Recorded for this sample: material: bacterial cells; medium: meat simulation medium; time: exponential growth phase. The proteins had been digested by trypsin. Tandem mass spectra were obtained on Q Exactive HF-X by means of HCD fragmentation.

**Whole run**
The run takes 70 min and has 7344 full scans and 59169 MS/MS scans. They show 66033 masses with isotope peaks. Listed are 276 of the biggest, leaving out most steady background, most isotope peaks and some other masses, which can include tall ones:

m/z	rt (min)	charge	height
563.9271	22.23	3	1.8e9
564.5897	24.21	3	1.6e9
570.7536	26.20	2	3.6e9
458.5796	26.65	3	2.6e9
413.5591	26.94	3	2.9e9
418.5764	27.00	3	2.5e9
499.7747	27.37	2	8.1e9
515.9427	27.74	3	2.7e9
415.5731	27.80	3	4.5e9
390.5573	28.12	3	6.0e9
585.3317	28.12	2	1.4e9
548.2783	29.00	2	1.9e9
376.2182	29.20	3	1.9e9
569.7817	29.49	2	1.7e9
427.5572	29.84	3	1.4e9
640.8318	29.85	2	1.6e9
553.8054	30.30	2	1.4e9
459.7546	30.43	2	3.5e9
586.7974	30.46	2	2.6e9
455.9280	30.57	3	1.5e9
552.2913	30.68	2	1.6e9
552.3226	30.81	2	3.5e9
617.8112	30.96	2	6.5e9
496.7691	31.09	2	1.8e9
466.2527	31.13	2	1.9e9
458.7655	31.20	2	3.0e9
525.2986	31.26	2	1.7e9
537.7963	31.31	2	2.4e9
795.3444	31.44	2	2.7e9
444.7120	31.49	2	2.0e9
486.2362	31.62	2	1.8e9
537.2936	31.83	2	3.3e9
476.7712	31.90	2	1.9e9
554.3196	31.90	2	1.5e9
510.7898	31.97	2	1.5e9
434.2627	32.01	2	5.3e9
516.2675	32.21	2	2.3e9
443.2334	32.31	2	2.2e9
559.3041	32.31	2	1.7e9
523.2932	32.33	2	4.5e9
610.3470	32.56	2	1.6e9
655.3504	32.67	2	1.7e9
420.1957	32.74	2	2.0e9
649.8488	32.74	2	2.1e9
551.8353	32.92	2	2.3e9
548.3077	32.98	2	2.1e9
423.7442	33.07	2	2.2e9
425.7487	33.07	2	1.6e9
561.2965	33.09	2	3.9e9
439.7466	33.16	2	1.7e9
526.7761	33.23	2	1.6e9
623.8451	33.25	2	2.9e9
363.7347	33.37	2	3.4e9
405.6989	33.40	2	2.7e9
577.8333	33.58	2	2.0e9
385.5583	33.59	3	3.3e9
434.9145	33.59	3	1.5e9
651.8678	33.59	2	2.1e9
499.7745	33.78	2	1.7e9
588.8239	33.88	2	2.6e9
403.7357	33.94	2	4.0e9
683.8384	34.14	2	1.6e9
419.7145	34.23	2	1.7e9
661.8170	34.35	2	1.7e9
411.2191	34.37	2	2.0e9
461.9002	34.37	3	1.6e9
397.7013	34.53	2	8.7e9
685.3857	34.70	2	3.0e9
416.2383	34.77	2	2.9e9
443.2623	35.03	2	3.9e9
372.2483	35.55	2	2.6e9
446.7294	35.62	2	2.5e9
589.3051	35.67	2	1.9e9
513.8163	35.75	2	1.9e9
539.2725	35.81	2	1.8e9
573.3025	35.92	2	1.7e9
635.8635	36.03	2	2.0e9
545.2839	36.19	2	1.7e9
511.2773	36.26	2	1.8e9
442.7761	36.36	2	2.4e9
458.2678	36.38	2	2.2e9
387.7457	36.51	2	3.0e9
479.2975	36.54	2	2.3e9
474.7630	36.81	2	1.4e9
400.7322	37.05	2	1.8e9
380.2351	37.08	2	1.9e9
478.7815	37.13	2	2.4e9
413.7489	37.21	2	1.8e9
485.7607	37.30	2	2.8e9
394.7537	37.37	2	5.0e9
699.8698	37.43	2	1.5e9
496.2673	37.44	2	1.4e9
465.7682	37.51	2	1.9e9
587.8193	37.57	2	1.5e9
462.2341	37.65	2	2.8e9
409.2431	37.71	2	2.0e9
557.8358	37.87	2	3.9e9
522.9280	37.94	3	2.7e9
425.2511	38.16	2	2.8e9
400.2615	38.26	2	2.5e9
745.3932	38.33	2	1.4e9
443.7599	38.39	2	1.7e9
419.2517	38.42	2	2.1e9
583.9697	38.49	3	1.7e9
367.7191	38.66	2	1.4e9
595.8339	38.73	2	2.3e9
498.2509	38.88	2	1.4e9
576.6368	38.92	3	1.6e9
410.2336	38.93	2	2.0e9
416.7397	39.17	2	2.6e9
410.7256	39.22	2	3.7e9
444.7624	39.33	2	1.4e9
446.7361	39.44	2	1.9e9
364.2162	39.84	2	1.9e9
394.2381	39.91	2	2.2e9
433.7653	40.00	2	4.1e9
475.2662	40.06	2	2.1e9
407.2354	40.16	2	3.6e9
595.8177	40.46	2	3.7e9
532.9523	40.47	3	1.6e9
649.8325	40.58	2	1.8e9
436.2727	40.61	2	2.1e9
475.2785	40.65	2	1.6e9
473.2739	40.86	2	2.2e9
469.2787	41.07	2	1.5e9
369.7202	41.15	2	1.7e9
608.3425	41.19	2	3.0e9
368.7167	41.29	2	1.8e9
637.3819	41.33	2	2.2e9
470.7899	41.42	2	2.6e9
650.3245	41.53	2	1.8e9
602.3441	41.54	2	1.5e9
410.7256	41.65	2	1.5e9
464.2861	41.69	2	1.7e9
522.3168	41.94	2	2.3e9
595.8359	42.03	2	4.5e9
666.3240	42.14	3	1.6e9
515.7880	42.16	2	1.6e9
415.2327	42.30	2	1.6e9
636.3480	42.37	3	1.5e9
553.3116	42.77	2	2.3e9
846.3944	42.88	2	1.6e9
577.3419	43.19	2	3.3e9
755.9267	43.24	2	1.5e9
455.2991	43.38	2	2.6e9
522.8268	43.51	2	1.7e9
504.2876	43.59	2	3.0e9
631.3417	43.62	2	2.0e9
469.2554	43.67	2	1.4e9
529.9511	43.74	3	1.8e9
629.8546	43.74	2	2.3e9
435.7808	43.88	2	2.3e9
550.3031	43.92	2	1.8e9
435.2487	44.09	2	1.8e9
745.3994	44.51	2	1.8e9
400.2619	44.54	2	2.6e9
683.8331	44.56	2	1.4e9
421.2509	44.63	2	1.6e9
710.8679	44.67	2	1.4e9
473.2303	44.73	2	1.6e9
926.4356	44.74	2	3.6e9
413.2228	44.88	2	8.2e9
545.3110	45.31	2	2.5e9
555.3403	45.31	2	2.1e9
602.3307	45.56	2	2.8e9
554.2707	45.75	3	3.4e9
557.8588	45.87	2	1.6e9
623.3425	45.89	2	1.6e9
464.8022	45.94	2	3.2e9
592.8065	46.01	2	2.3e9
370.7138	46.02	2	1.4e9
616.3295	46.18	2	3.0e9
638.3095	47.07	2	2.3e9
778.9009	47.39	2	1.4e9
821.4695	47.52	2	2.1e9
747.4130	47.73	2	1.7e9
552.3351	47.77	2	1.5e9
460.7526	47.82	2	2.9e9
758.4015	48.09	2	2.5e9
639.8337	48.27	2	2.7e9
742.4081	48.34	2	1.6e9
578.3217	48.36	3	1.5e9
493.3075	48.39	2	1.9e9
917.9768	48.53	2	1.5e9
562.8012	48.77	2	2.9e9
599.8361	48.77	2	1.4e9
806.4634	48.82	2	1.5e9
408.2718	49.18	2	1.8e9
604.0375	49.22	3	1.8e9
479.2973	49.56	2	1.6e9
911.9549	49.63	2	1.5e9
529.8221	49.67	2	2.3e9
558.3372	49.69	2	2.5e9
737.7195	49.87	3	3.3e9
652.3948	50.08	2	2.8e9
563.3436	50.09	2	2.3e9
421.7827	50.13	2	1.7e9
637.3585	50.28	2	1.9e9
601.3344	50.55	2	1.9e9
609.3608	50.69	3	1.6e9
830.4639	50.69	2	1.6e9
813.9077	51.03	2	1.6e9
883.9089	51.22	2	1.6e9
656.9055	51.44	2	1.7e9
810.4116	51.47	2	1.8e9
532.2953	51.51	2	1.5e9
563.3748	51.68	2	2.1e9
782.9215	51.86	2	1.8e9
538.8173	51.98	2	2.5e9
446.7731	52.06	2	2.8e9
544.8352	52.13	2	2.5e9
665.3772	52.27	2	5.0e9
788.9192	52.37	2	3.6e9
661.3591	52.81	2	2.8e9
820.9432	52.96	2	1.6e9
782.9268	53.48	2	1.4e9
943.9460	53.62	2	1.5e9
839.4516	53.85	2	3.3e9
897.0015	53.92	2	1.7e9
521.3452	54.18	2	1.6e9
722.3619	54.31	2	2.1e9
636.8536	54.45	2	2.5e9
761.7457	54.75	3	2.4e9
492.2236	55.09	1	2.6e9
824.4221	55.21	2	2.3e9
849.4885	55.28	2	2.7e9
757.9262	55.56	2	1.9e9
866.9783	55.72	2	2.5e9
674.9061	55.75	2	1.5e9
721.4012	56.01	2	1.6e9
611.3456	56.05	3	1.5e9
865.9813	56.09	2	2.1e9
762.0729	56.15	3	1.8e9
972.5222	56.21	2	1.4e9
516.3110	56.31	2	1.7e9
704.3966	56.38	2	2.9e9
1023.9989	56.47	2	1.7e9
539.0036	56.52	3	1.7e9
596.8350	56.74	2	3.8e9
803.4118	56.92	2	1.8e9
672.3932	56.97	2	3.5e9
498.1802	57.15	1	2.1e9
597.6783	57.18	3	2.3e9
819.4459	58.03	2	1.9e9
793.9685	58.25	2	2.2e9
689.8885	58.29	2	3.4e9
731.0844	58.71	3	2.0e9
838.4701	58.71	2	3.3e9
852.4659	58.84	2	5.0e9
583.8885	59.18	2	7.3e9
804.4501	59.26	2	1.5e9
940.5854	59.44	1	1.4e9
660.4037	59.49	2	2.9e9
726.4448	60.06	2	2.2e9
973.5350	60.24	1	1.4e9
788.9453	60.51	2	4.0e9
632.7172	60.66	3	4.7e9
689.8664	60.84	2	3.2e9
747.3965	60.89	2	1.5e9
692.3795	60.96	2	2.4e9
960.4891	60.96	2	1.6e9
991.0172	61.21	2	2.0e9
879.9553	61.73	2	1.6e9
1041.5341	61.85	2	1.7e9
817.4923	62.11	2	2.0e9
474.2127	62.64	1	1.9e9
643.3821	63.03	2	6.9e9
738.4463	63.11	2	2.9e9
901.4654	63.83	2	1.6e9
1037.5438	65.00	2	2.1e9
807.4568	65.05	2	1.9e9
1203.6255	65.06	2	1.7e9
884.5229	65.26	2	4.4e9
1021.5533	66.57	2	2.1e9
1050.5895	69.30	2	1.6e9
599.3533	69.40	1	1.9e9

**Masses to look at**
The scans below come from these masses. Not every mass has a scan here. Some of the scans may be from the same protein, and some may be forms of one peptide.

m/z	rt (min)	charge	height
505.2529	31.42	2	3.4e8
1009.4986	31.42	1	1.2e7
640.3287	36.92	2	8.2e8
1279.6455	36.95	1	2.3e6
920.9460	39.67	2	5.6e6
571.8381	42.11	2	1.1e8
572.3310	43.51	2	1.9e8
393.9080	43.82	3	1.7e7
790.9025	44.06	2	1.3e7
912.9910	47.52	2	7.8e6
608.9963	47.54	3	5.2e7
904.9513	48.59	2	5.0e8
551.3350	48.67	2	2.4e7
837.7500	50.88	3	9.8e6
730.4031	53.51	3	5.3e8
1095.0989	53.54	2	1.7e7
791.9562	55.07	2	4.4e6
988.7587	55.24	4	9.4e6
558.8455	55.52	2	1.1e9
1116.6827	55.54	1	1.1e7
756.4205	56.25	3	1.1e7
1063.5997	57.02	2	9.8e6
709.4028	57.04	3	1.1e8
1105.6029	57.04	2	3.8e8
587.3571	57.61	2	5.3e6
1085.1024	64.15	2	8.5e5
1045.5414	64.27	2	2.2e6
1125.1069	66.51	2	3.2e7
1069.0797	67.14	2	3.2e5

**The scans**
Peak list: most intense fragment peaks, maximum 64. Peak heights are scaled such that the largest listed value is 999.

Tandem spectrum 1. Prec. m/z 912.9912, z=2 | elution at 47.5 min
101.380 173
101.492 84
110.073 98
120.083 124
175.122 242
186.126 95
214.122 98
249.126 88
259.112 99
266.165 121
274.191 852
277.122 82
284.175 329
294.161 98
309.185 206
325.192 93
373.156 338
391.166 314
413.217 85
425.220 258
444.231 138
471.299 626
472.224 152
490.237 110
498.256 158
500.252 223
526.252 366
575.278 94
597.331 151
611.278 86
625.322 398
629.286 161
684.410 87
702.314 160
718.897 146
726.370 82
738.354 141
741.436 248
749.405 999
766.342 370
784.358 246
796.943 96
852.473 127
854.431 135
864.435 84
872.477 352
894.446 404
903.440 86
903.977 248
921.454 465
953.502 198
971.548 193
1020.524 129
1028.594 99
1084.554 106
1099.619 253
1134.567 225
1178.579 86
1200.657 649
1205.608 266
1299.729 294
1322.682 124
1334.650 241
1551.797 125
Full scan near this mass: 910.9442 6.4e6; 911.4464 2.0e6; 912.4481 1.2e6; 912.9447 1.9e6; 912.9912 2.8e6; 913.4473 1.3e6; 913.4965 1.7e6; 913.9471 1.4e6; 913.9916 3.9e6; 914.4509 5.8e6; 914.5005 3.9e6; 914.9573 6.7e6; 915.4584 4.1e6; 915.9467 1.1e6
Candidates, best first: {"MTVGHVTQVMGPVVDVR": 0.99}
Fragment annotation: {"y2": 274.191, "y11": 1200.657, "b6": 625.322, "b5": 526.252, "y8": 872.477, "y12": 1299.729, "y10": 1099.619, "parent-H2O 2+": 903.977, "y7": 741.436, "y1": 175.122, "b9": 953.502, "y9": 971.548, "a5": 498.256, "a6": 597.331, "y13 2+": 718.897, "b8": 854.431, "b15": 1551.797, "imm H": 110.073, "internal VGH": 294.161, "y15 2+": 796.943, "y6": 684.410, "b7": 726.370}
Apparently also in the isolation window: EFNVEANVGDPQVSYR/2 at m/z 912.45, with b2 277.122, b3 391.166, y3 425.220, b4 490.237, y6 749.405, y7 864.435, y8 921.454, y9 1020.524, y10 1134.567, y11 1205.608, y12 1334.650

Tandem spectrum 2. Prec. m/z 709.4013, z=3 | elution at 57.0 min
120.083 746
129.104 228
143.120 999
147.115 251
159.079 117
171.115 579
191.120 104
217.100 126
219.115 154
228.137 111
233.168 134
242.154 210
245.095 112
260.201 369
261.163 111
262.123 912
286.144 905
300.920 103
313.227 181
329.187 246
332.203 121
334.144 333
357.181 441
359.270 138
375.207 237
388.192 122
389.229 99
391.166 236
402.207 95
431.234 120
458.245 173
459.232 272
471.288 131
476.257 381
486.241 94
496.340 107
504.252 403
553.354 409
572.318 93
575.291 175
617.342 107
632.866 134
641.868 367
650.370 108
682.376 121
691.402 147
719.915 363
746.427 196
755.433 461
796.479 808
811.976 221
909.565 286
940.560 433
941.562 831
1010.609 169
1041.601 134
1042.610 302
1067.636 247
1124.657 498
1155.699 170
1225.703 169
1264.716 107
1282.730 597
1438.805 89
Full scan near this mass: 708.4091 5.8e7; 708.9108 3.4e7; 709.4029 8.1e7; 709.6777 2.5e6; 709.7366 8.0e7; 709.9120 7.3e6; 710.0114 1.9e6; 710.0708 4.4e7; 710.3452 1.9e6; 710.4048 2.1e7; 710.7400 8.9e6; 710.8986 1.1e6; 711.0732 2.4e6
Candidates, best first: {"GLDAFIAGVGTGGTISGVGHVLK": 0.99}
Fragment annotation: {"a2": 143.120, "b3": 286.144, "y8": 796.479, "imm F": 120.083, "y14": 1282.730, "b2": 171.115, "y12": 1124.657, "y17 2+": 755.433, "b4": 357.181, "y5": 553.354, "b5": 504.252, "a5": 476.257, "y2": 260.201, "y14 2+": 641.868, "y16 2+": 719.915, "internal DAF": 334.144, "y9": 909.565, "y1": 147.115, "y11": 1067.636, "a4": 329.187, "y1-H2O": 129.104, "y18 2+": 811.976, "internal IAG": 242.154, "y17-H2O 2+": 746.427, "y10": 1010.609, "y13": 1225.703, "internal AF": 219.115, "y15 2+": 691.402, "y3": 359.270, "y14-H2O 2+": 632.866, "internal FI-CO": 233.168, "internal AFI": 332.203, "internal GT": 159.079, "internal AGV": 228.137, "internal FI": 261.163, "y14-H2O": 1264.716, "b6": 617.342, "internal AF-CO": 191.120, "b5-H2O": 486.241}

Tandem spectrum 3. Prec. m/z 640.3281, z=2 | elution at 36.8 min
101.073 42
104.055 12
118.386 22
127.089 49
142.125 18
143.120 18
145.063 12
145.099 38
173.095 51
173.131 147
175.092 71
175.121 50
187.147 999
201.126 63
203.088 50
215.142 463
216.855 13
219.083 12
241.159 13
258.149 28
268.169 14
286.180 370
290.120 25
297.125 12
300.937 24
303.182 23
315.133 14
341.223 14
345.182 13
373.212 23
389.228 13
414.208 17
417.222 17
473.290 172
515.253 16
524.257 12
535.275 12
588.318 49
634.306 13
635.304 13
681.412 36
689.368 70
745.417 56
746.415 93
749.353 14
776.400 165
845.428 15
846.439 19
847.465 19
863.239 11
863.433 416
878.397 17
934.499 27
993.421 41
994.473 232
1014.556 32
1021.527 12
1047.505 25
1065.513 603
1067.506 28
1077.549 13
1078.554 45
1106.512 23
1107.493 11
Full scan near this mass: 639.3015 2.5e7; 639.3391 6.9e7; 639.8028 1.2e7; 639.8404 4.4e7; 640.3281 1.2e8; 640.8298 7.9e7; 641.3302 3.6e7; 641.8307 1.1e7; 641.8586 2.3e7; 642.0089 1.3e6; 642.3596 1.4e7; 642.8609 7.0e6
Candidates, best first: {"TIAMSSTDGLQR": 0.99}
Fragment annotation: {"a2": 187.147, "y10": 1065.513, "b2": 215.142, "y8": 863.433, "b3": 286.180, "y9": 994.473, "y4": 473.290, "y7": 776.400, "internal AM-CO": 175.092, "y6": 689.368, "internal AM": 203.088, "y1": 175.121, "y5": 588.318, "imm Q": 101.073, "internal AMS": 290.120, "y10-H2O": 1047.505, "y2": 303.182, "b4": 417.222, "y8-H2O": 845.428, "b3-H2O": 268.169, "a4": 389.228, "y10-H2O 2+": 524.257, "imm M": 104.055, "internal MS": 219.083}
Apparently also in the isolation window: SLGSSTPINM(ox)VR/2 at m/z 639.34, with b2 201.126, b3 258.149, b4 345.182, y4 535.275, y6 745.417, y10 1077.549

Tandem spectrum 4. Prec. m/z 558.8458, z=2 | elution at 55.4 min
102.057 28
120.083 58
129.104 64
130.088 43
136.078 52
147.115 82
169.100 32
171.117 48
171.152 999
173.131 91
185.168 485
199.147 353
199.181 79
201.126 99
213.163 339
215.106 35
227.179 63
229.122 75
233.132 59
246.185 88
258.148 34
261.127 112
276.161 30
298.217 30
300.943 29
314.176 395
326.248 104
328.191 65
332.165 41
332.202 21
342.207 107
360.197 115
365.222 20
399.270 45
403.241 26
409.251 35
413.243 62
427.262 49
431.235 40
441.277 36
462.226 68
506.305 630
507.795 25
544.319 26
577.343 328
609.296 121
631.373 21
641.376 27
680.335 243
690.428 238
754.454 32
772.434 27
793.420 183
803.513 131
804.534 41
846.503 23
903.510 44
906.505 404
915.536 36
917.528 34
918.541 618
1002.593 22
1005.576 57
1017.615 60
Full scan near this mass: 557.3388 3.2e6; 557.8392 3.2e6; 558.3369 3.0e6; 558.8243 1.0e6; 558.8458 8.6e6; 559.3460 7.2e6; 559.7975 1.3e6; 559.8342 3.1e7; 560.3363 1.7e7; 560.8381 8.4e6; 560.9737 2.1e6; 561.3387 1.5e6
Candidates, best first: {"VVDLLAPYVK": 0.99}
Fragment annotation: {"a2": 171.152, "y4": 506.305, "y8": 918.541, "b3": 314.176, "b2": 199.147, "y5": 577.343, "y6": 690.428, "y7": 803.513, "internal PYV": 360.197, "internal PY": 261.127, "internal DLL": 342.207, "internal DL-CO": 201.126, "y2": 246.185, "y1": 147.115, "internal LL-CO": 199.181, "internal DL": 229.122, "internal VDL": 328.191, "y1-H2O": 129.104, "internal LL": 227.179, "internal DLLA": 413.243, "y9": 1017.615, "internal PY-CO": 233.132, "imm Y": 136.078, "b4": 427.262, "y1-NH3": 130.088, "internal APY": 332.165, "internal APYV": 431.235, "internal VDLL": 441.277, "y3": 409.251, "internal VD": 215.106, "internal AP": 169.100, "internal LLA": 298.217}
Apparently also in the isolation window: IVLLAFGEEK/2 at m/z 559.83, with b2 213.163, y2 276.161, b3 326.248, y4 462.226, y5 609.296, y6 680.335, y7 793.420, y8 906.505, y9 1005.576

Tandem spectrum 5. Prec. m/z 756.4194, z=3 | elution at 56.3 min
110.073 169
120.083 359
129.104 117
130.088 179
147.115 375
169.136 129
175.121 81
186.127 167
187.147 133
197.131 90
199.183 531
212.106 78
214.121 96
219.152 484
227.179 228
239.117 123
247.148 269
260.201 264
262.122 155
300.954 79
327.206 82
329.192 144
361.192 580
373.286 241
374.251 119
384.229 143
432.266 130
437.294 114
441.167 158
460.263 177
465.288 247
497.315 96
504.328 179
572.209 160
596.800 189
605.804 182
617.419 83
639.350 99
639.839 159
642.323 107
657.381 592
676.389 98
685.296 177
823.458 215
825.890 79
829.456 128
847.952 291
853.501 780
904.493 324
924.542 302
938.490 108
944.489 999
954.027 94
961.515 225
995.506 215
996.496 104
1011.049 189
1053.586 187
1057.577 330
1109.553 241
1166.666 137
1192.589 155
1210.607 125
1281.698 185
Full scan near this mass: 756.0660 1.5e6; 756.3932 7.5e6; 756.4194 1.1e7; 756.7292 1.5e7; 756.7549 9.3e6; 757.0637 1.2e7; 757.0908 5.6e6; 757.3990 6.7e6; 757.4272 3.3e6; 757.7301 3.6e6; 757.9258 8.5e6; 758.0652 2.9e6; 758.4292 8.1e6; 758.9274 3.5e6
Candidates, best first: {"VFNVLGENIDLEAPVPADAKR": 0.99}
Fragment annotation: {"y8": 853.501, "y6": 657.381, "b3": 361.192, "a2": 219.152, "imm F": 120.083, "y17 2+": 904.493, "y9": 924.542, "y16 2+": 847.952, "b2": 247.148, "y19 2+": 1011.049, "y10": 1053.586, "y12": 1281.698, "b4": 460.263, "y6 2+": 329.192, "internal NVLG": 384.229, "y11": 1166.666, "a4": 432.266, "y18 2+": 954.027, "internal NVL": 327.206, "y1": 175.121}

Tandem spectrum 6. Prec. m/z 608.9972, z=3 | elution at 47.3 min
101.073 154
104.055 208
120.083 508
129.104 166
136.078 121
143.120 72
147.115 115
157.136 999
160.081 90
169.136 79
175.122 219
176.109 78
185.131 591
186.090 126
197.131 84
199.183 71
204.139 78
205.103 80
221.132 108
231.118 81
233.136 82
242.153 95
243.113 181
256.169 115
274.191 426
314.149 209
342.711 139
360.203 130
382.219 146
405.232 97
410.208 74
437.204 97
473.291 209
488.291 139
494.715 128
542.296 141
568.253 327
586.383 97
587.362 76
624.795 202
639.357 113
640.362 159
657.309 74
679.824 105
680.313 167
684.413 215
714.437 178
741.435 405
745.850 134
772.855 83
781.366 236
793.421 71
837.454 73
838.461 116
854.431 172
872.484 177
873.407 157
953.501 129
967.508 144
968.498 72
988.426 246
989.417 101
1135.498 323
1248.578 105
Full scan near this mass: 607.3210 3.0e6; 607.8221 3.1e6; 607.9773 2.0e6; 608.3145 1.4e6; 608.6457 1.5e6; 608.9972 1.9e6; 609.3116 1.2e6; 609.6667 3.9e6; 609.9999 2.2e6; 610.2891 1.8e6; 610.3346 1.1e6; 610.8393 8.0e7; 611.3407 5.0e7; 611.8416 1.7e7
Same neutral mass as scan 1, in a different charge state and at about the same time. Shared peaks include that scan's b8, b9, y1, y2, y6, y7 and y8.
Candidates, best first: {"MTVGHVTQVMGPVVDVR": 0.98}
Fragment annotation: {"y2": 274.191, "y7": 741.435, "y1": 175.122, "y6": 684.413, "imm M": 104.055, "y8": 872.484, "b8": 854.431, "imm Q": 101.073, "y6 2+": 342.711, "y4": 488.291, "b9": 953.501, "y16-H2O 2+": 838.461, "a2": 205.103, "y5": 587.362}

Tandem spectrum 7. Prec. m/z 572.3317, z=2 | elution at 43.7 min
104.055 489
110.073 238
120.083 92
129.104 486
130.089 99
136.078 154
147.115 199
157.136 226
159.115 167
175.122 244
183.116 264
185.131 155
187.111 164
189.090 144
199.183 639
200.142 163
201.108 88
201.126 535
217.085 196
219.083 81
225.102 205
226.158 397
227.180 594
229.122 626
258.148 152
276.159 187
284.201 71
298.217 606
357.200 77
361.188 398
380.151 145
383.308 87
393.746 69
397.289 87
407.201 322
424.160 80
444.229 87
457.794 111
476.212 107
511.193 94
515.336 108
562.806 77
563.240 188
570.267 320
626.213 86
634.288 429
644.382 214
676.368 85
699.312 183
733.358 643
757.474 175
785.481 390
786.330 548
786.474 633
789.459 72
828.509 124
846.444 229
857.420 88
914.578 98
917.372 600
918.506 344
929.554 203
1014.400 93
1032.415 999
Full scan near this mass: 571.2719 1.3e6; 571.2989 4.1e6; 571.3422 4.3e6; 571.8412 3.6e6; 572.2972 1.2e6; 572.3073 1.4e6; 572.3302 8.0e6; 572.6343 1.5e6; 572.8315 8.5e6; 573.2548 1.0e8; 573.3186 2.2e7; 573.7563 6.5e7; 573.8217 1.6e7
Candidates, best first: {"ILAIVASN(deam)GER": 0.99}
Fragment annotation: {"y7": 733.358, "a2": 199.183, "b3": 298.217, "b2": 227.180, "y6": 634.288, "y3": 361.188, "y1": 175.122, "y8": 846.444, "internal VAS": 258.148, "y4": 476.212, "internal LAIV": 397.289, "internal AIV": 284.201}

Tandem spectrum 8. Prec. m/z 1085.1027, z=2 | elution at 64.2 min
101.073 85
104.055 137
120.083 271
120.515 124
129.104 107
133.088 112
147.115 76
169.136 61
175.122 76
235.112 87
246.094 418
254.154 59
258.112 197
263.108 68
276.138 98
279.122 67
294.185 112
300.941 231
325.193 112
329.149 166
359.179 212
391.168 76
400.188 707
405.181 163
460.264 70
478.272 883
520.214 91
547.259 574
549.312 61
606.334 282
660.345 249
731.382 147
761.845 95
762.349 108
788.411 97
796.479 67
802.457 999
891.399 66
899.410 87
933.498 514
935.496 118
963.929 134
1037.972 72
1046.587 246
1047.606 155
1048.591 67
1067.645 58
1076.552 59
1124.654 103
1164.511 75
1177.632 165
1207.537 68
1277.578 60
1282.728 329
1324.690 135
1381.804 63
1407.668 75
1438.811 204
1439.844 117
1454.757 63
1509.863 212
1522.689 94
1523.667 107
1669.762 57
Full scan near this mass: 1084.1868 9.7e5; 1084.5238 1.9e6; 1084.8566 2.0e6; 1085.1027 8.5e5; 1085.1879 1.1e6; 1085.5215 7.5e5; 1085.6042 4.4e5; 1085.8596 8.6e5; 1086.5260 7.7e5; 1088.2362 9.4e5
Candidates, best first: {"(carb)-GLDAFIAGVGTGGTISGVGHVLK": 0.40}
Fragment annotation: {"b4": 400.188, "b5": 547.259, "y14": 1282.728, "imm F": 120.083, "b6": 660.345, "y17": 1509.863, "y16": 1438.811, "b3": 329.149, "b7": 731.382, "y1-H2O": 129.104, "y12": 1124.654, "b8": 788.411, "y1": 147.115, "y8": 796.479, "y15": 1381.804, "y11": 1067.645}

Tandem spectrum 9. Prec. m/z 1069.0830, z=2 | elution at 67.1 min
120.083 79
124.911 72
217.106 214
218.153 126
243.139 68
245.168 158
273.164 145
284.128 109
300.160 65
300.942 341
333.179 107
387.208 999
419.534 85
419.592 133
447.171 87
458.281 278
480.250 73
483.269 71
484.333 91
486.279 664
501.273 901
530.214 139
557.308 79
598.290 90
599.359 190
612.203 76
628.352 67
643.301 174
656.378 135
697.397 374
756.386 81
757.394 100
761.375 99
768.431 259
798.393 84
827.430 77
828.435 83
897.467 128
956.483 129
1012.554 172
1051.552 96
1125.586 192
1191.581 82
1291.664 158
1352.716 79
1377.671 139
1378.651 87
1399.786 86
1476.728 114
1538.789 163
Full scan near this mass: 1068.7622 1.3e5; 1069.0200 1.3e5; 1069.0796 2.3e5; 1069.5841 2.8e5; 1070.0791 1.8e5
Candidates, best first: {"(+26)-VFNVLGENIDLEAPVPADAK": 0.90}
Fragment annotation: {"b3": 387.208, "y5": 501.273, "b4": 486.279, "y7": 697.397, "a4": 458.281, "y8": 768.431, "y11": 1125.586, "b5": 599.359, "b9": 1012.554, "y15": 1538.789, "a2": 245.168, "b2": 273.164, "b6": 656.378, "y9": 897.467, "y2": 218.153, "internal PAD": 284.128, "y3": 333.179, "y15-NH3 2+": 761.375, "imm F": 120.083, "y13": 1352.716, "internal PVPAD": 480.250, "y5-H2O": 483.269, "internal LGE": 300.160}

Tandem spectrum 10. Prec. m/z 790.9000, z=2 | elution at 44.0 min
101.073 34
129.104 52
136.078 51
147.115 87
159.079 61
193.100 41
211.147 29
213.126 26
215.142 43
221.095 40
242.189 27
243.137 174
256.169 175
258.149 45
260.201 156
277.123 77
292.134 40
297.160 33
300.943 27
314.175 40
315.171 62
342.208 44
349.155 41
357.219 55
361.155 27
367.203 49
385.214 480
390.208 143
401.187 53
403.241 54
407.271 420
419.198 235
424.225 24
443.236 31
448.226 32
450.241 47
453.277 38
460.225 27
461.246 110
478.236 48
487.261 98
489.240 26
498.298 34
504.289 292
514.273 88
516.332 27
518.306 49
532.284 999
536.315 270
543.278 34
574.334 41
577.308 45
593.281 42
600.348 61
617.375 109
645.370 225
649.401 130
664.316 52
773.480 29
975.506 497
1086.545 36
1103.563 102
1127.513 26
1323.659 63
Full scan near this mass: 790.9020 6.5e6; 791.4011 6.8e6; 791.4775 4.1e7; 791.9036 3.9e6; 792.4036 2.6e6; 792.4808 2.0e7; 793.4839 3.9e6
Candidates, best first: {"SAVGYQPTLATEMGR": 0.99}
Fragment annotation: {"y9": 975.506, "y10": 1103.563, "y12": 1323.659, "b4": 315.171, "b2": 159.079, "y6": 664.316, "imm Y": 136.078, "b5": 478.236, "a5": 450.241, "b3": 258.149, "y5": 593.281, "y10-NH3": 1086.545, "imm Q": 101.073, "y10-H2O 2+": 543.278, "b4-H2O": 297.160, "b5-H2O": 460.225}

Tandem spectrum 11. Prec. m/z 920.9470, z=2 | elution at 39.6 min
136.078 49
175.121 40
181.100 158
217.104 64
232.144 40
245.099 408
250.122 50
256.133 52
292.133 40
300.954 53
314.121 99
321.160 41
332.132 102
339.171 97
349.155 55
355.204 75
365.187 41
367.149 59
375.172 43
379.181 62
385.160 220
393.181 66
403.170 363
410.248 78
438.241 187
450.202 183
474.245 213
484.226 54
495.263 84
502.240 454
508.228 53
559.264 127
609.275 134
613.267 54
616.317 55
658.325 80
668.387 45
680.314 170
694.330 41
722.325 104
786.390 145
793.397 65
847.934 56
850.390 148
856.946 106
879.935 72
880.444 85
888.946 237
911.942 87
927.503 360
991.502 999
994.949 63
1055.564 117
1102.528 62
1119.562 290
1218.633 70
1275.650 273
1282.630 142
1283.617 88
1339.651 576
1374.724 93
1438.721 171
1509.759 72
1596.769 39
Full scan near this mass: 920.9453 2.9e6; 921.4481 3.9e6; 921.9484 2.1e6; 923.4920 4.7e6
Candidates, best first: {"M(ox)PSAVGYQPTLATEM(ox)GR": 0.99}
Fragment annotation: {"y9": 991.502, "y12": 1339.651, "b5": 502.240, "b2": 245.099, "b4": 403.170, "y9-CH4SO": 927.503, "y10": 1119.562, "y12-CH4SO": 1275.650, "parent-CH4SO 2+": 888.946, "b4-H2O": 385.160, "a5": 474.245, "b5-CH4SO": 438.241, "y13": 1438.721, "y6": 680.314, "b2-CH4SO": 181.100, "b8": 850.390, "b8-CH4SO": 786.390, "y11": 1282.630, "y5": 609.275, "b6": 559.264, "y10-CH4SO": 1055.564, "b7": 722.325, "b3": 332.132, "b3-H2O": 314.121, "b4-CH4SO": 339.171, "y13-CH4SO": 1374.724, "parent-H2O 2+": 911.942, "b6-CH4SO": 495.263, "b7-CH4SO": 658.325, "internal PSAV": 355.204, "y14": 1509.759, "y11-CH4SO": 1218.633, "y7": 793.397, "a2": 217.104, "y3": 379.181, "y10-NH3": 1102.528, "internal GYQ": 349.155, "y6-CH4SO": 616.317, "b5-H2O": 484.226, "y4": 508.228, "internal PSA": 256.133, "imm Y": 136.078, "a4": 375.172, "a7": 694.330, "y2": 232.144, "y1": 175.121, "internal YQ": 292.133}

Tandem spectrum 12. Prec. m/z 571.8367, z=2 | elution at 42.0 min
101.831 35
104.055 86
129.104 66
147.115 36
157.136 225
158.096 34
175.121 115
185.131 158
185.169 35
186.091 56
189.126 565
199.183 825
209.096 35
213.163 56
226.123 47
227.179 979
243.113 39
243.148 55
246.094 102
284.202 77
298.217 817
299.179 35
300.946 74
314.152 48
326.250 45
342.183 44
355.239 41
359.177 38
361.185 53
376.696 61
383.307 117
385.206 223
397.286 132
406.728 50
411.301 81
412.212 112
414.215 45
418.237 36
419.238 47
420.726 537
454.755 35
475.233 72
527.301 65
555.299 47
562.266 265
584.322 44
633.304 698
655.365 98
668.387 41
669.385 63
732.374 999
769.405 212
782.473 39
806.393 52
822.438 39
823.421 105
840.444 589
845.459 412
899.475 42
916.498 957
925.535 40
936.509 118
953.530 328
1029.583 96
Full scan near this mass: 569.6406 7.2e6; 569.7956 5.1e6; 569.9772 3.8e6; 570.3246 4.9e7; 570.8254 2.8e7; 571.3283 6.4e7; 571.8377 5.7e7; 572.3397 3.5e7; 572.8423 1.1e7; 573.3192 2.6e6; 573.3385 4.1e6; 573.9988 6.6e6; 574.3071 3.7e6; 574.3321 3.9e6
Relative to scan 7, the neutral mass is about 0.99 Da lighter. The peaks in common include scan 7's b2, b3, y1 and y3. Moved by the same mass: that scan's y4 to 475.233, y6 to 633.304, y7 to 732.374, y8 to 845.459.
Candidates, best first: {"ILAIVASNGER": 0.99}
Fragment annotation: {"y7": 732.374, "b2": 227.179, "y9": 916.498, "a2": 199.183, "b3": 298.217, "y6": 633.304, "y8": 845.459, "y5": 562.266, "internal LA-CO": 157.136, "internal LA": 185.131, "internal LAIV": 397.286, "a4": 383.307, "y1": 175.121, "y10": 1029.583, "b4": 411.301, "internal AIV": 284.202, "y4": 475.233, "internal IV": 213.163, "y3": 361.185, "y9-NH3": 899.475, "internal AIVA": 355.239, "internal IV-CO": 185.169, "y1-NH3": 158.096}

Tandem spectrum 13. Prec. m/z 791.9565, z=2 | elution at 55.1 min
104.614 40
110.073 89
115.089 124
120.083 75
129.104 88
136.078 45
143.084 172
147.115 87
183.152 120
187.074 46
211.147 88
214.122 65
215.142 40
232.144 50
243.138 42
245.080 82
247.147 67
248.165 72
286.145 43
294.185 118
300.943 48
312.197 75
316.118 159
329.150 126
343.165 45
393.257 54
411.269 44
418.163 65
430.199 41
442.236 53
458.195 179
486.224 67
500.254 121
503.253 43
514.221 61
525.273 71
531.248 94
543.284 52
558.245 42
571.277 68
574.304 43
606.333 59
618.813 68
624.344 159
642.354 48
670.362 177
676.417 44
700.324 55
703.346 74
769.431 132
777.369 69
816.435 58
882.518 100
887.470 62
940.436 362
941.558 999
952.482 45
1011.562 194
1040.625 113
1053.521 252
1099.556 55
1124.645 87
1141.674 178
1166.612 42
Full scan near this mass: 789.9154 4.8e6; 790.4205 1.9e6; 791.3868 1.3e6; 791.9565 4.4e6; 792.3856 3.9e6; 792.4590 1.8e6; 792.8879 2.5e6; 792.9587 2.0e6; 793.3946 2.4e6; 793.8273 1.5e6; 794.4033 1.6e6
Candidates, best first: {"SGSPITVPVGEITLGR": 0.90}
Fragment annotation: {"y9": 941.558, "y11": 1141.674, "b7-H2O": 624.344, "b4": 329.150, "internal PIT-H2O": 294.185, "y10": 1040.625, "y11-NH3": 1124.645, "internal PIT": 312.197, "b6-H2O": 525.273, "b5": 442.236, "b6": 543.284, "y2": 232.144, "b7": 642.354, "y13 2+": 676.417, "internal PITV": 411.269, "internal VGE": 286.145}

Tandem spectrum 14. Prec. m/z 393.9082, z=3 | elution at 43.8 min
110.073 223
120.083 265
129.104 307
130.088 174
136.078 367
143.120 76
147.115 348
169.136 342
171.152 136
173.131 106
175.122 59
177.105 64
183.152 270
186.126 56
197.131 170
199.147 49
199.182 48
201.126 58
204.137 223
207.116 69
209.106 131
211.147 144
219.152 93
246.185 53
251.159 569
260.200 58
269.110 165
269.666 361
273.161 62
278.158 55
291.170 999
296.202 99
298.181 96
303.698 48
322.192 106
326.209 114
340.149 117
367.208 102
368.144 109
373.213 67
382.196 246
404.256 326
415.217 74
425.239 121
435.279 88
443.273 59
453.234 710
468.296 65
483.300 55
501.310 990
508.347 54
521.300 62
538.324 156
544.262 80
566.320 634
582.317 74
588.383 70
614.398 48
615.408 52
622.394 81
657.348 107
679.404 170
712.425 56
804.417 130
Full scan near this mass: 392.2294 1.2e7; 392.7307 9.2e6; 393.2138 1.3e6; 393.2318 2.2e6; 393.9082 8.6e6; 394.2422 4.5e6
Candidates, best first: {"IMHAILPISGK": 0.99}
Fragment annotation: {"y3": 291.170, "y5": 501.310, "b4": 453.234, "b5": 566.320, "y5 2+": 251.159, "y1": 147.115, "y4": 404.256, "y1-H2O": 129.104, "internal LP-CO": 183.152, "b3": 382.196, "imm H": 110.073, "y2": 204.137, "y1-NH3": 130.088, "b6": 679.404, "internal MH": 269.110, "a5": 538.324, "internal LP": 211.147, "internal HA": 209.106, "a4": 425.239, "internal MHA": 340.149, "internal IS-CO": 173.131, "internal HAI": 322.192, "internal PIS": 298.181, "internal HAIL": 435.279, "y9 2+": 468.296, "y3-H2O": 273.161, "internal IS": 201.126, "y2-H2O": 186.126, "y5-H2O": 483.300, "y6": 614.398}

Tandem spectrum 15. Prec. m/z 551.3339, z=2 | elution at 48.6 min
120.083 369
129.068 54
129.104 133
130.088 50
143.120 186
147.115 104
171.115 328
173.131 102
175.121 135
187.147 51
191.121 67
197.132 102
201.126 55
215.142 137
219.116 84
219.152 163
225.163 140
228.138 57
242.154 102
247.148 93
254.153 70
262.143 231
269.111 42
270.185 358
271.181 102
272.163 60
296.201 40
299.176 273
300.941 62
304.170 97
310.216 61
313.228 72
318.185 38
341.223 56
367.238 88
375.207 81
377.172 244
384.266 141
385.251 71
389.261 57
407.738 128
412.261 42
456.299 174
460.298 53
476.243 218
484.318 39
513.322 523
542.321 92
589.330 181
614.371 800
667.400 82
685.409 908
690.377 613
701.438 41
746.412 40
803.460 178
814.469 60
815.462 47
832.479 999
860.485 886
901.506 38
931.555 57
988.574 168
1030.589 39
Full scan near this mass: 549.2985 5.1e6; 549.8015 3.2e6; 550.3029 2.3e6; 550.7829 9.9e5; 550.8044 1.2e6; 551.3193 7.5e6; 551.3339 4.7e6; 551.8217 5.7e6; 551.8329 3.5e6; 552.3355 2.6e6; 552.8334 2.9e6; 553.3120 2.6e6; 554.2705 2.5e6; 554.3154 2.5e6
Candidates, best first: {"LGVFATGPAIR": 0.99}
Fragment annotation: {"y8": 832.479, "y7": 685.409, "y6": 614.371, "y5": 513.322, "imm F": 120.083, "b3": 270.185, "b2": 171.115, "y6-NH3 2+": 299.176, "a2": 143.120, "y4": 456.299, "y10": 988.574, "internal VF-CO": 219.152, "y1": 175.121, "y8-H2O 2+": 407.738, "y2-NH3": 271.181, "internal GVF": 304.170, "internal VF": 247.148, "internal FA": 219.116, "y7-H2O": 667.400, "internal GVFA": 375.207, "internal FA-CO": 191.121, "y8-H2O": 814.469, "y9": 931.555, "internal VFA": 318.185}
Apparently also in the isolation window: AGIGITLVDDK/2 at m/z 551.32, with b2 129.068, y1 147.115, b3 242.154, y2 262.143, y3 377.172, b5 412.261, y4 476.243, y5 589.330, y6 690.377, y7 803.460, y8 860.485, y10 1030.589

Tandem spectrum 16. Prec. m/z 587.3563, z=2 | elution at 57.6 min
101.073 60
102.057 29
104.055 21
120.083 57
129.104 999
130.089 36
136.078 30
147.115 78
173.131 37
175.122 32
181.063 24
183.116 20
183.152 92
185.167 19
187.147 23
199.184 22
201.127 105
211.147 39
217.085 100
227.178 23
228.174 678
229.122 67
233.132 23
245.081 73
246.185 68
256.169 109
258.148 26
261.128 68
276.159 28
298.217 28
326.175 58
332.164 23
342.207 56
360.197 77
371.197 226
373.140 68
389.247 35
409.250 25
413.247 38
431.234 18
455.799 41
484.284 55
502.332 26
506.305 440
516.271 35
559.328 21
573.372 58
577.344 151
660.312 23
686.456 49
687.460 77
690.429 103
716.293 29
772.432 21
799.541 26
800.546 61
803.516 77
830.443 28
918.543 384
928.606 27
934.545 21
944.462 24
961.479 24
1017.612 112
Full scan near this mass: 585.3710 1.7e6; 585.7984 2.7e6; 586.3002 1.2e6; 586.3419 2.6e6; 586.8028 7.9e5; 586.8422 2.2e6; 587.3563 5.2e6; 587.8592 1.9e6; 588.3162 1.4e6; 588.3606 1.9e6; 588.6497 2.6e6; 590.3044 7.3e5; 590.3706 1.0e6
Compared with scan 4, the neutral mass is about 57.02 Da heavier. Shared peaks include that scan's y2, y3, y4, y5, y6, y7, y8 and y9. Moved by the same mass: that scan's b2 to 256.169, b3 to 371.197, b4 to 484.284.
Candidates, best first: {"(cam)-VVDLLAPYVK": 0.90}
Fragment annotation: {"a1": 129.104, "a2": 228.174, "y4": 506.305, "y8": 918.543, "b3": 371.197, "y5": 577.344, "y9": 1017.612, "b2": 256.169, "internal DL-CO": 201.127, "y6": 690.429, "y1": 147.115, "y7": 803.516, "internal PYV": 360.197, "internal PY": 261.128, "y2": 246.185, "internal DL": 229.122, "internal DLL": 342.207, "b4": 484.284, "internal DLLA": 413.247, "y1-NH3": 130.089, "imm Y": 136.078, "internal LLA": 298.217, "y3": 409.250, "internal PY-CO": 233.132, "internal LL": 227.178, "internal APY": 332.164, "internal LL-CO": 199.184, "internal APYV": 431.234}

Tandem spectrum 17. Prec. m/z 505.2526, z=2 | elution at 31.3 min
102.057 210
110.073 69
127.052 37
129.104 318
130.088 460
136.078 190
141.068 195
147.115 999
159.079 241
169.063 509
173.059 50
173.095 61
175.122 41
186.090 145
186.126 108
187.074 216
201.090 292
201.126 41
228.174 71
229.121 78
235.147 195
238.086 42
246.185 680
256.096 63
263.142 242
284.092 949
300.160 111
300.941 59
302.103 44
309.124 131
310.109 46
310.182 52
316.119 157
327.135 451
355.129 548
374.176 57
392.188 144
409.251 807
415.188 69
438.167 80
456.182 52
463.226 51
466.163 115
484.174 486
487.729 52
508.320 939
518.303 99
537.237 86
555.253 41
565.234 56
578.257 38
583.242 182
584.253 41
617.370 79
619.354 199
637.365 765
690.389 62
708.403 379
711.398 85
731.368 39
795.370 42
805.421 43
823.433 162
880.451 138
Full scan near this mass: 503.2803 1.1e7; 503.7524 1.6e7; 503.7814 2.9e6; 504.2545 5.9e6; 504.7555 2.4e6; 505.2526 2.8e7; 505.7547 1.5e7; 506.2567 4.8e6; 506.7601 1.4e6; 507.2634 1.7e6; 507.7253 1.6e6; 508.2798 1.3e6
Candidates, best first: {"EGDAEVYVK": 0.99}
Fragment annotation: {"y1": 147.115, "b3-H2O": 284.092, "y4": 508.320, "y3": 409.251, "y5": 637.365, "y2": 246.185, "b4-H2O": 355.129, "b2-H2O": 169.063, "b5-H2O": 484.174, "y1-NH3": 130.088, "y6": 708.403, "y1-H2O": 129.104, "internal AE": 201.090, "internal VY": 263.142, "a2": 159.079, "b2": 187.074, "a1": 102.057, "y5-H2O": 619.354, "internal VY-CO": 235.147, "imm Y": 136.078, "b6-H2O": 583.242, "y7": 823.433, "internal DAE": 316.119, "internal EVY": 392.188, "y8": 880.451, "internal AEV": 300.160, "internal EV": 229.121, "y2-H2O": 228.174, "internal DAEV": 415.188, "y6-H2O": 690.389, "internal AE-CO": 173.095, "internal EVY-H2O": 374.176, "y5-H2O 2+": 310.182, "internal AEVY": 463.226, "internal GD": 173.059, "b3": 302.103, "y7-H2O": 805.421, "internal EV-CO": 201.126}

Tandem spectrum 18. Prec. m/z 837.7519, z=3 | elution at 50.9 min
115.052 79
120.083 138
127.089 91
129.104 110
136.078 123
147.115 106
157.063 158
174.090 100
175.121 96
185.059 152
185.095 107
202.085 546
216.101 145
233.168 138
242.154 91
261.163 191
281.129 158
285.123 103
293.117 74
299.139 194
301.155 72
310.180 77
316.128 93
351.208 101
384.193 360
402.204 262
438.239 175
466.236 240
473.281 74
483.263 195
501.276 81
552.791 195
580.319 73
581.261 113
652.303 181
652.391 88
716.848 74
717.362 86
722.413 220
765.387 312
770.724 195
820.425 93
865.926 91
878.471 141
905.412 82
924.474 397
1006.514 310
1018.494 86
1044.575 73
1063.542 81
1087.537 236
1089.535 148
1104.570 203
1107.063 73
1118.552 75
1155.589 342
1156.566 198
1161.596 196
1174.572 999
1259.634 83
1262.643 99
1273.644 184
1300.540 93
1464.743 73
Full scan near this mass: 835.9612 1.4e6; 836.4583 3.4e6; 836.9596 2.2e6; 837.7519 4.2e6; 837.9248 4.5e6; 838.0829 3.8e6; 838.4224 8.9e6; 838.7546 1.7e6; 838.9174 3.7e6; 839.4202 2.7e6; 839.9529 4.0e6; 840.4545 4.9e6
Candidates, best first: {"SNPSNPAIHETTTGPEILADFGDK": 0.99}
Fragment annotation: {"b2": 202.085, "y22 2+": 1155.589, "y7": 765.387, "y19 2+": 1006.514, "y4": 466.236, "y10-NH3": 1087.537, "y10": 1104.570, "y11": 1161.596, "y22 3+": 770.724, "y10 2+": 552.791, "b3": 299.139, "y6": 652.303, "b3-H2O": 281.129, "b2-NH3": 185.059, "y8": 878.471, "imm F": 120.083, "y5": 581.261, "y1-H2O": 129.104, "internal PS": 185.095, "y1": 147.115, "a2": 174.090, "y12": 1262.643, "y16 2+": 865.926, "y20 2+": 1063.542, "y21 2+": 1107.063, "internal PSNPAI": 580.319, "y14": 1464.743, "y3-H2O": 301.155}

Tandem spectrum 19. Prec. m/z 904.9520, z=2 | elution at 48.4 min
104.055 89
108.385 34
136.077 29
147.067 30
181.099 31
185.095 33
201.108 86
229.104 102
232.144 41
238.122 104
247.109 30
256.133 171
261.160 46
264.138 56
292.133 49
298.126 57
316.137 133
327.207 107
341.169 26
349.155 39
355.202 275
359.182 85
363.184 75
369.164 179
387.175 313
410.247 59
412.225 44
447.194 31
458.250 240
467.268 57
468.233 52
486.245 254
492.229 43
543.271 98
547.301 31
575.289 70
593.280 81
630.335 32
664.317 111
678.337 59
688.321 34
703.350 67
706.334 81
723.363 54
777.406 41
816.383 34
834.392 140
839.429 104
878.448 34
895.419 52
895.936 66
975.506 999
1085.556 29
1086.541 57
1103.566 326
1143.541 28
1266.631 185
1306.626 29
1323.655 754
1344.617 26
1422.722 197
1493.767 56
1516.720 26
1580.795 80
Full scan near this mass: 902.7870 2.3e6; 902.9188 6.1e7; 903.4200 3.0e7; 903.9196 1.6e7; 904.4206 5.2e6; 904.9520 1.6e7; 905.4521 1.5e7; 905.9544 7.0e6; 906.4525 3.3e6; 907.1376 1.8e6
Against scan 10, the neutral mass is about 228.10 Da heavier. Recurring here: scan 10's y5, y6, y9, y10 and y12. Moved by the same mass: that scan's b2 to 387.175 (b4 here), b3 to 486.245 (b5 here), b4 to 543.271 (b6 here), b5 to 706.334 (b7 here).
Candidates, best first: {"MPSAVGYQPTLATEMGR": 0.99}
Fragment annotation: {"y9": 975.506, "y12": 1323.655, "y10": 1103.566, "b4": 387.175, "internal PSAV": 355.202, "b5": 486.245, "a5": 458.250, "y13": 1422.722, "y11": 1266.631, "b4-H2O": 369.164, "internal PSA": 256.133, "b8": 834.392, "b3": 316.137, "y6": 664.317, "internal PSA-H2O": 238.122, "y16 2+": 839.429, "b2": 229.104, "b6": 543.271, "imm M": 104.055, "a2": 201.108, "a4": 359.182, "y5": 593.280, "b7": 706.334, "y15": 1580.795, "y3": 363.184, "internal PSAVGY": 575.289, "y13-NH3 2+": 703.350, "parent-H2O 2+": 895.936, "a7": 678.337, "b3-H2O": 298.126, "y10-NH3": 1086.541, "internal YQ-CO": 264.138, "y14": 1493.767, "b5-H2O": 468.233, "internal YQ": 292.133, "internal PSAVG": 412.225, "y4": 492.229, "y7": 777.406, "y2": 232.144, "internal GYQ": 349.155, "b8-H2O": 816.383, "y8": 878.448, "b7-H2O": 688.321, "internal PS": 185.095, "imm Y": 136.077, "y12-NH3": 1306.626, "y10-H2O": 1085.556}

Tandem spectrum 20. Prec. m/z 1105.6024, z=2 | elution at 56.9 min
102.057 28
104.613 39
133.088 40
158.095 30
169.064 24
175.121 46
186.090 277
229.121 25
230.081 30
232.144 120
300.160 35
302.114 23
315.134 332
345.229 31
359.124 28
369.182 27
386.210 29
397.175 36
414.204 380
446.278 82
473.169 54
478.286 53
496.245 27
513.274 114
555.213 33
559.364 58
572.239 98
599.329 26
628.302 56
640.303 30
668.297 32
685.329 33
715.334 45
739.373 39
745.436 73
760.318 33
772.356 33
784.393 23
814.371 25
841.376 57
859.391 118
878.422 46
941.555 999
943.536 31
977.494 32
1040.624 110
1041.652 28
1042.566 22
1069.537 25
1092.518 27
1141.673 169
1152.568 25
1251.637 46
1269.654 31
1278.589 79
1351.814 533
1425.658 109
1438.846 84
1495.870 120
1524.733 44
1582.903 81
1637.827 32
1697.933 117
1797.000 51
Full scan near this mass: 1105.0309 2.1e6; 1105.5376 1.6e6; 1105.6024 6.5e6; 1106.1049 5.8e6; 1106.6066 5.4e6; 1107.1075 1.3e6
Relative to scan 13, the neutral mass is about 627.29 Da heavier. Shared peaks include that scan's y2, y9, y10 and y11. Moved by the same mass: that scan's b5 to 1069.537 (b11 here), b7 to 1269.654 (b13 here).
Candidates, best first: {"NAEVVDSGSPITVPVGEITLGR": 0.99}
Fragment annotation: {"y9": 941.555, "y13": 1351.814, "b4": 414.204, "b3": 315.134, "b2": 186.090, "y11": 1141.673, "y2": 232.144, "y15": 1495.870, "b9": 859.391, "y17": 1697.933, "b5": 513.274, "y10": 1040.624, "y14": 1438.846, "y4": 446.278, "y16": 1582.903, "y7": 745.436, "y5": 559.364, "b9-H2O": 841.376, "b6": 628.302, "y18": 1797.000, "b13-H2O": 1251.637, "y1": 175.121, "b7": 715.334, "b4-NH3": 397.175, "internal AEV": 300.160, "b8": 772.356, "y3": 345.229, "b13": 1269.654, "a2": 158.095, "a4": 386.210, "imm E": 102.057, "b5-NH3": 496.245, "b12-H2O": 1152.568, "b11": 1069.537, "internal EV": 229.121, "b2-NH3": 169.064}

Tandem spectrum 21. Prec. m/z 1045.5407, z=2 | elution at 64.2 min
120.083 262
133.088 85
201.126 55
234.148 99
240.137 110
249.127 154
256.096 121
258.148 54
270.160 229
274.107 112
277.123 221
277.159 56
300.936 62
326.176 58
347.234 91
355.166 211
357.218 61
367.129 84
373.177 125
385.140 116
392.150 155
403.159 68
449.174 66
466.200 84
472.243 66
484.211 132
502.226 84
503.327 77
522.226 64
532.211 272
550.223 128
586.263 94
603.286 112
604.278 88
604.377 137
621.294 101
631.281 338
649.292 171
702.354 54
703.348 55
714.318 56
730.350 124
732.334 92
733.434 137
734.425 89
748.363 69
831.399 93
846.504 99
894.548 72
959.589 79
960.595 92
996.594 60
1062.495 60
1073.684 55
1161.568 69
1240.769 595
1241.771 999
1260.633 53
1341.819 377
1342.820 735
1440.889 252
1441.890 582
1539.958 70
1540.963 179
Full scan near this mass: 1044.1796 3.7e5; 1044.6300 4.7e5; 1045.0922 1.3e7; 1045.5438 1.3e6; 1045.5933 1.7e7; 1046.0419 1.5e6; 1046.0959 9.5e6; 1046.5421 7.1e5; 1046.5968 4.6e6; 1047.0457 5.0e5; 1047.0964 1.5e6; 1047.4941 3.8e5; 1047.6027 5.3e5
Candidates, best first: {"KEFGTANQVSPSLFSFNSK as its M+2 isotope": 0.30}
Fragment annotation: {"imm F": 120.083, "b7-H2O": 730.350, "b2-H2O": 240.137, "y2": 234.148, "b7": 748.363, "b2": 258.148}

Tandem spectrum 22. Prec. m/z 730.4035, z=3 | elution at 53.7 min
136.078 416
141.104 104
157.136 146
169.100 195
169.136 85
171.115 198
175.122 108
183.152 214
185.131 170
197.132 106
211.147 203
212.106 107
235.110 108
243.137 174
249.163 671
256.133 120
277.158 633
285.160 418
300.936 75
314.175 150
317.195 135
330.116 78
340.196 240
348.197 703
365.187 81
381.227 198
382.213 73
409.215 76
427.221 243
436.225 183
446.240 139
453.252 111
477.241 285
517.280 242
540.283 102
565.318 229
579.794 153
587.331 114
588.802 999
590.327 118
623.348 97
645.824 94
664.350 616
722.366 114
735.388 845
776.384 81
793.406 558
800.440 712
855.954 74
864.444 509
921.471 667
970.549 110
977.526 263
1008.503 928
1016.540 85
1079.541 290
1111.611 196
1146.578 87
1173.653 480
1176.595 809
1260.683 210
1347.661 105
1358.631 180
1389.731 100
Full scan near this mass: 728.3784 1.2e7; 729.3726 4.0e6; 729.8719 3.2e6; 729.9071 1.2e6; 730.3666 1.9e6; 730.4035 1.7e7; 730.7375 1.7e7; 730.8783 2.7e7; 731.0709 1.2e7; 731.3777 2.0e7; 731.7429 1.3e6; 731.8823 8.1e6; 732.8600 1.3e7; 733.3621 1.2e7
Candidates, best first: {"IYALEPLESPVLAGGNPSPHK": 0.99}
Fragment annotation: {"y16 2+": 800.440, "b3": 348.197, "a2": 249.163, "b2": 277.158, "y8": 793.406, "y9": 864.444, "y12": 1173.653, "imm Y": 136.078, "internal YALE": 477.241, "y10": 977.526, "y5": 565.318, "y13": 1260.683, "y3": 381.227, "internal ALE": 314.175, "b5": 590.327, "y12 2+": 587.331, "y14": 1389.731, "internal PLESPV": 623.348, "b9": 1016.540, "y8-NH3": 776.384, "y17-H2O 2+": 855.954}

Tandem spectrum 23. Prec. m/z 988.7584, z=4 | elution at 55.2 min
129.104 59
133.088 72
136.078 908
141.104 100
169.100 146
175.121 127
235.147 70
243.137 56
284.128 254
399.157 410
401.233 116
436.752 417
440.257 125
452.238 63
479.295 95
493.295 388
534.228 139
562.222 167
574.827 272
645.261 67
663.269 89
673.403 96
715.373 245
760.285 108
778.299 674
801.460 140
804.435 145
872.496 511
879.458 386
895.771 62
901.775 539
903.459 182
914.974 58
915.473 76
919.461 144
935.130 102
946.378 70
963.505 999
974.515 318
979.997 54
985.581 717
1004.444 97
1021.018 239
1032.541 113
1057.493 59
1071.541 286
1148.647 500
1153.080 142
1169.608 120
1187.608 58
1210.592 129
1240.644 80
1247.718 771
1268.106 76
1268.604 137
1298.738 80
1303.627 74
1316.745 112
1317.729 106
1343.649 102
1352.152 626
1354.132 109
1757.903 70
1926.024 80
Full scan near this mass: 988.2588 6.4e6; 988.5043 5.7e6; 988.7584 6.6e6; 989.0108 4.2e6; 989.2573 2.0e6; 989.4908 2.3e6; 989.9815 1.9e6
Candidates, best first: {"KGSVTSIQAIYVPADDYTDPAPATTFAHLDATTNLER as its M+2 isotope": 0.99}
Fragment annotation: {"y18 2+": 963.505, "imm Y": 136.078, "b12": 1247.718, "b10": 985.581, "y25 2+": 1352.152, "y25 3+": 901.775, "b9": 872.496, "b11": 1148.647, "b9 2+": 436.752, "internal PADD": 399.157, "b10 2+": 493.295, "y16 2+": 879.458, "y20 2+": 1071.541, "b11 2+": 574.827, "internal PAD": 284.128, "y19 2+": 1021.018, "internal PADDY": 562.222, "b2-NH3": 169.100, "y7": 804.435, "y8": 919.461, "y21 2+": 1153.080, "b8": 801.460, "y23 2+ isotope": 1268.604, "y22 2+": 1210.592, "y1": 175.121, "y10": 1169.608, "b8 2+": 401.233, "y9": 1032.541, "y25-NH3 2+": 1343.649, "b7": 673.403, "internal PADDYT": 663.269, "y11": 1240.644, "y17 2+ isotope": 915.473, "y23 2+": 1268.106, "y24 2+": 1303.627, "y16": 1757.903, "y17 2+": 914.974, "internal LE": 243.137}

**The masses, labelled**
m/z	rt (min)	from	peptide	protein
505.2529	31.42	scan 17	EGDAEVYVK	cysK
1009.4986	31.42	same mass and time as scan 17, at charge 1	EGDAEVYVK	cysK
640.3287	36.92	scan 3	TIAMSSTDGLQR	atpD
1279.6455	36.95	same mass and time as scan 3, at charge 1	TIAMSSTDGLQR	atpD
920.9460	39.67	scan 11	M(ox)PSAVGYQPTLATEM(ox)GR	atpD
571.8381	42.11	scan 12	ILAIVASNGER	cysK
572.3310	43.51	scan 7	ILAIVASN(deam)GER	cysK
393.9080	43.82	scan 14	IMHAILPISGK	Aquaporin family protein (A0A1D2KWI3)
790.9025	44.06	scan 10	SAVGYQPTLATEMGR	atpD
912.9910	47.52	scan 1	MTVGHVTQVMGPVVDVR	atpD
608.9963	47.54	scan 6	MTVGHVTQVMGPVVDVR	atpD
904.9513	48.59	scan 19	MPSAVGYQPTLATEMGR	atpD
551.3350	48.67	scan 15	LGVFATGPAIR	Aquaporin family protein (A0A1D2KWI3)
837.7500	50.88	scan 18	SNPSNPAIHETTTGPEILADFGDK	cysK
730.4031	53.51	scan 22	IYALEPLESPVLAGGNPSPHK	cysK
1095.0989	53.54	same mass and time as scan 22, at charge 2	IYALEPLESPVLAGGNPSPHK	cysK
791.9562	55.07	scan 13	SGSPITVPVGEITLGR	atpD
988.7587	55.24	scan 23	KGSVTSIQAIYVPADDYTDPAPATTFAHLDATTNLER as its M+2 isotope	atpD
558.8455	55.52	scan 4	VVDLLAPYVK	atpD
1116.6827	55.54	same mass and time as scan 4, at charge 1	VVDLLAPYVK	atpD
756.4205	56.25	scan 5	VFNVLGENIDLEAPVPADAKR	atpD
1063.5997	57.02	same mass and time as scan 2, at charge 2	GLDAFIAGVGTGGTISGVGHVLK	cysK
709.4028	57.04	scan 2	GLDAFIAGVGTGGTISGVGHVLK	cysK
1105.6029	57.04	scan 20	NAEVVDSGSPITVPVGEITLGR	atpD
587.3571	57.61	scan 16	(cam)-VVDLLAPYVK	atpD
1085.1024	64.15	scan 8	(carb)-GLDAFIAGVGTGGTISGVGHVLK (only a guess)	cysK, if the peptide is right
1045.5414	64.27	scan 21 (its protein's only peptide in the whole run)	KEFGTANQVSPSLFSFNSK as its M+2 isotope (only a guess)	UvrABC system protein A (A0AAW9JX94), if the peptide is right (rests on one peptide)
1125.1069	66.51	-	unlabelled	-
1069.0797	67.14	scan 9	(+26)-VFNVLGENIDLEAPVPADAK	atpD

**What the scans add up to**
- Scans 1, 3, 4, 5, 6, 9, 10, 11, 13, 16, 19, 20 and 23: 10 peptides of ATP synthase subunit beta (atpD, A0A2X0QPK8). These scans cover residues 11-27, 64-118, 144-153, 274-290 and 300-336 of its 476 residues.
- Scans 2, 7, 12, 17, 18 and 22: 5 peptides of Cysteine synthase (cysK, A0A1D2L0I8). These scans cover residues 25-33, 145-191, 199-219 and 287-297 of its 310 residues. Scan 8 may belong here too.
- Scans 14 and 15: 2 peptides of Aquaporin family protein (CNY62_07250, A0A1D2KWI3). These scans cover residues 124-134 and 200-210 of its 270 residues.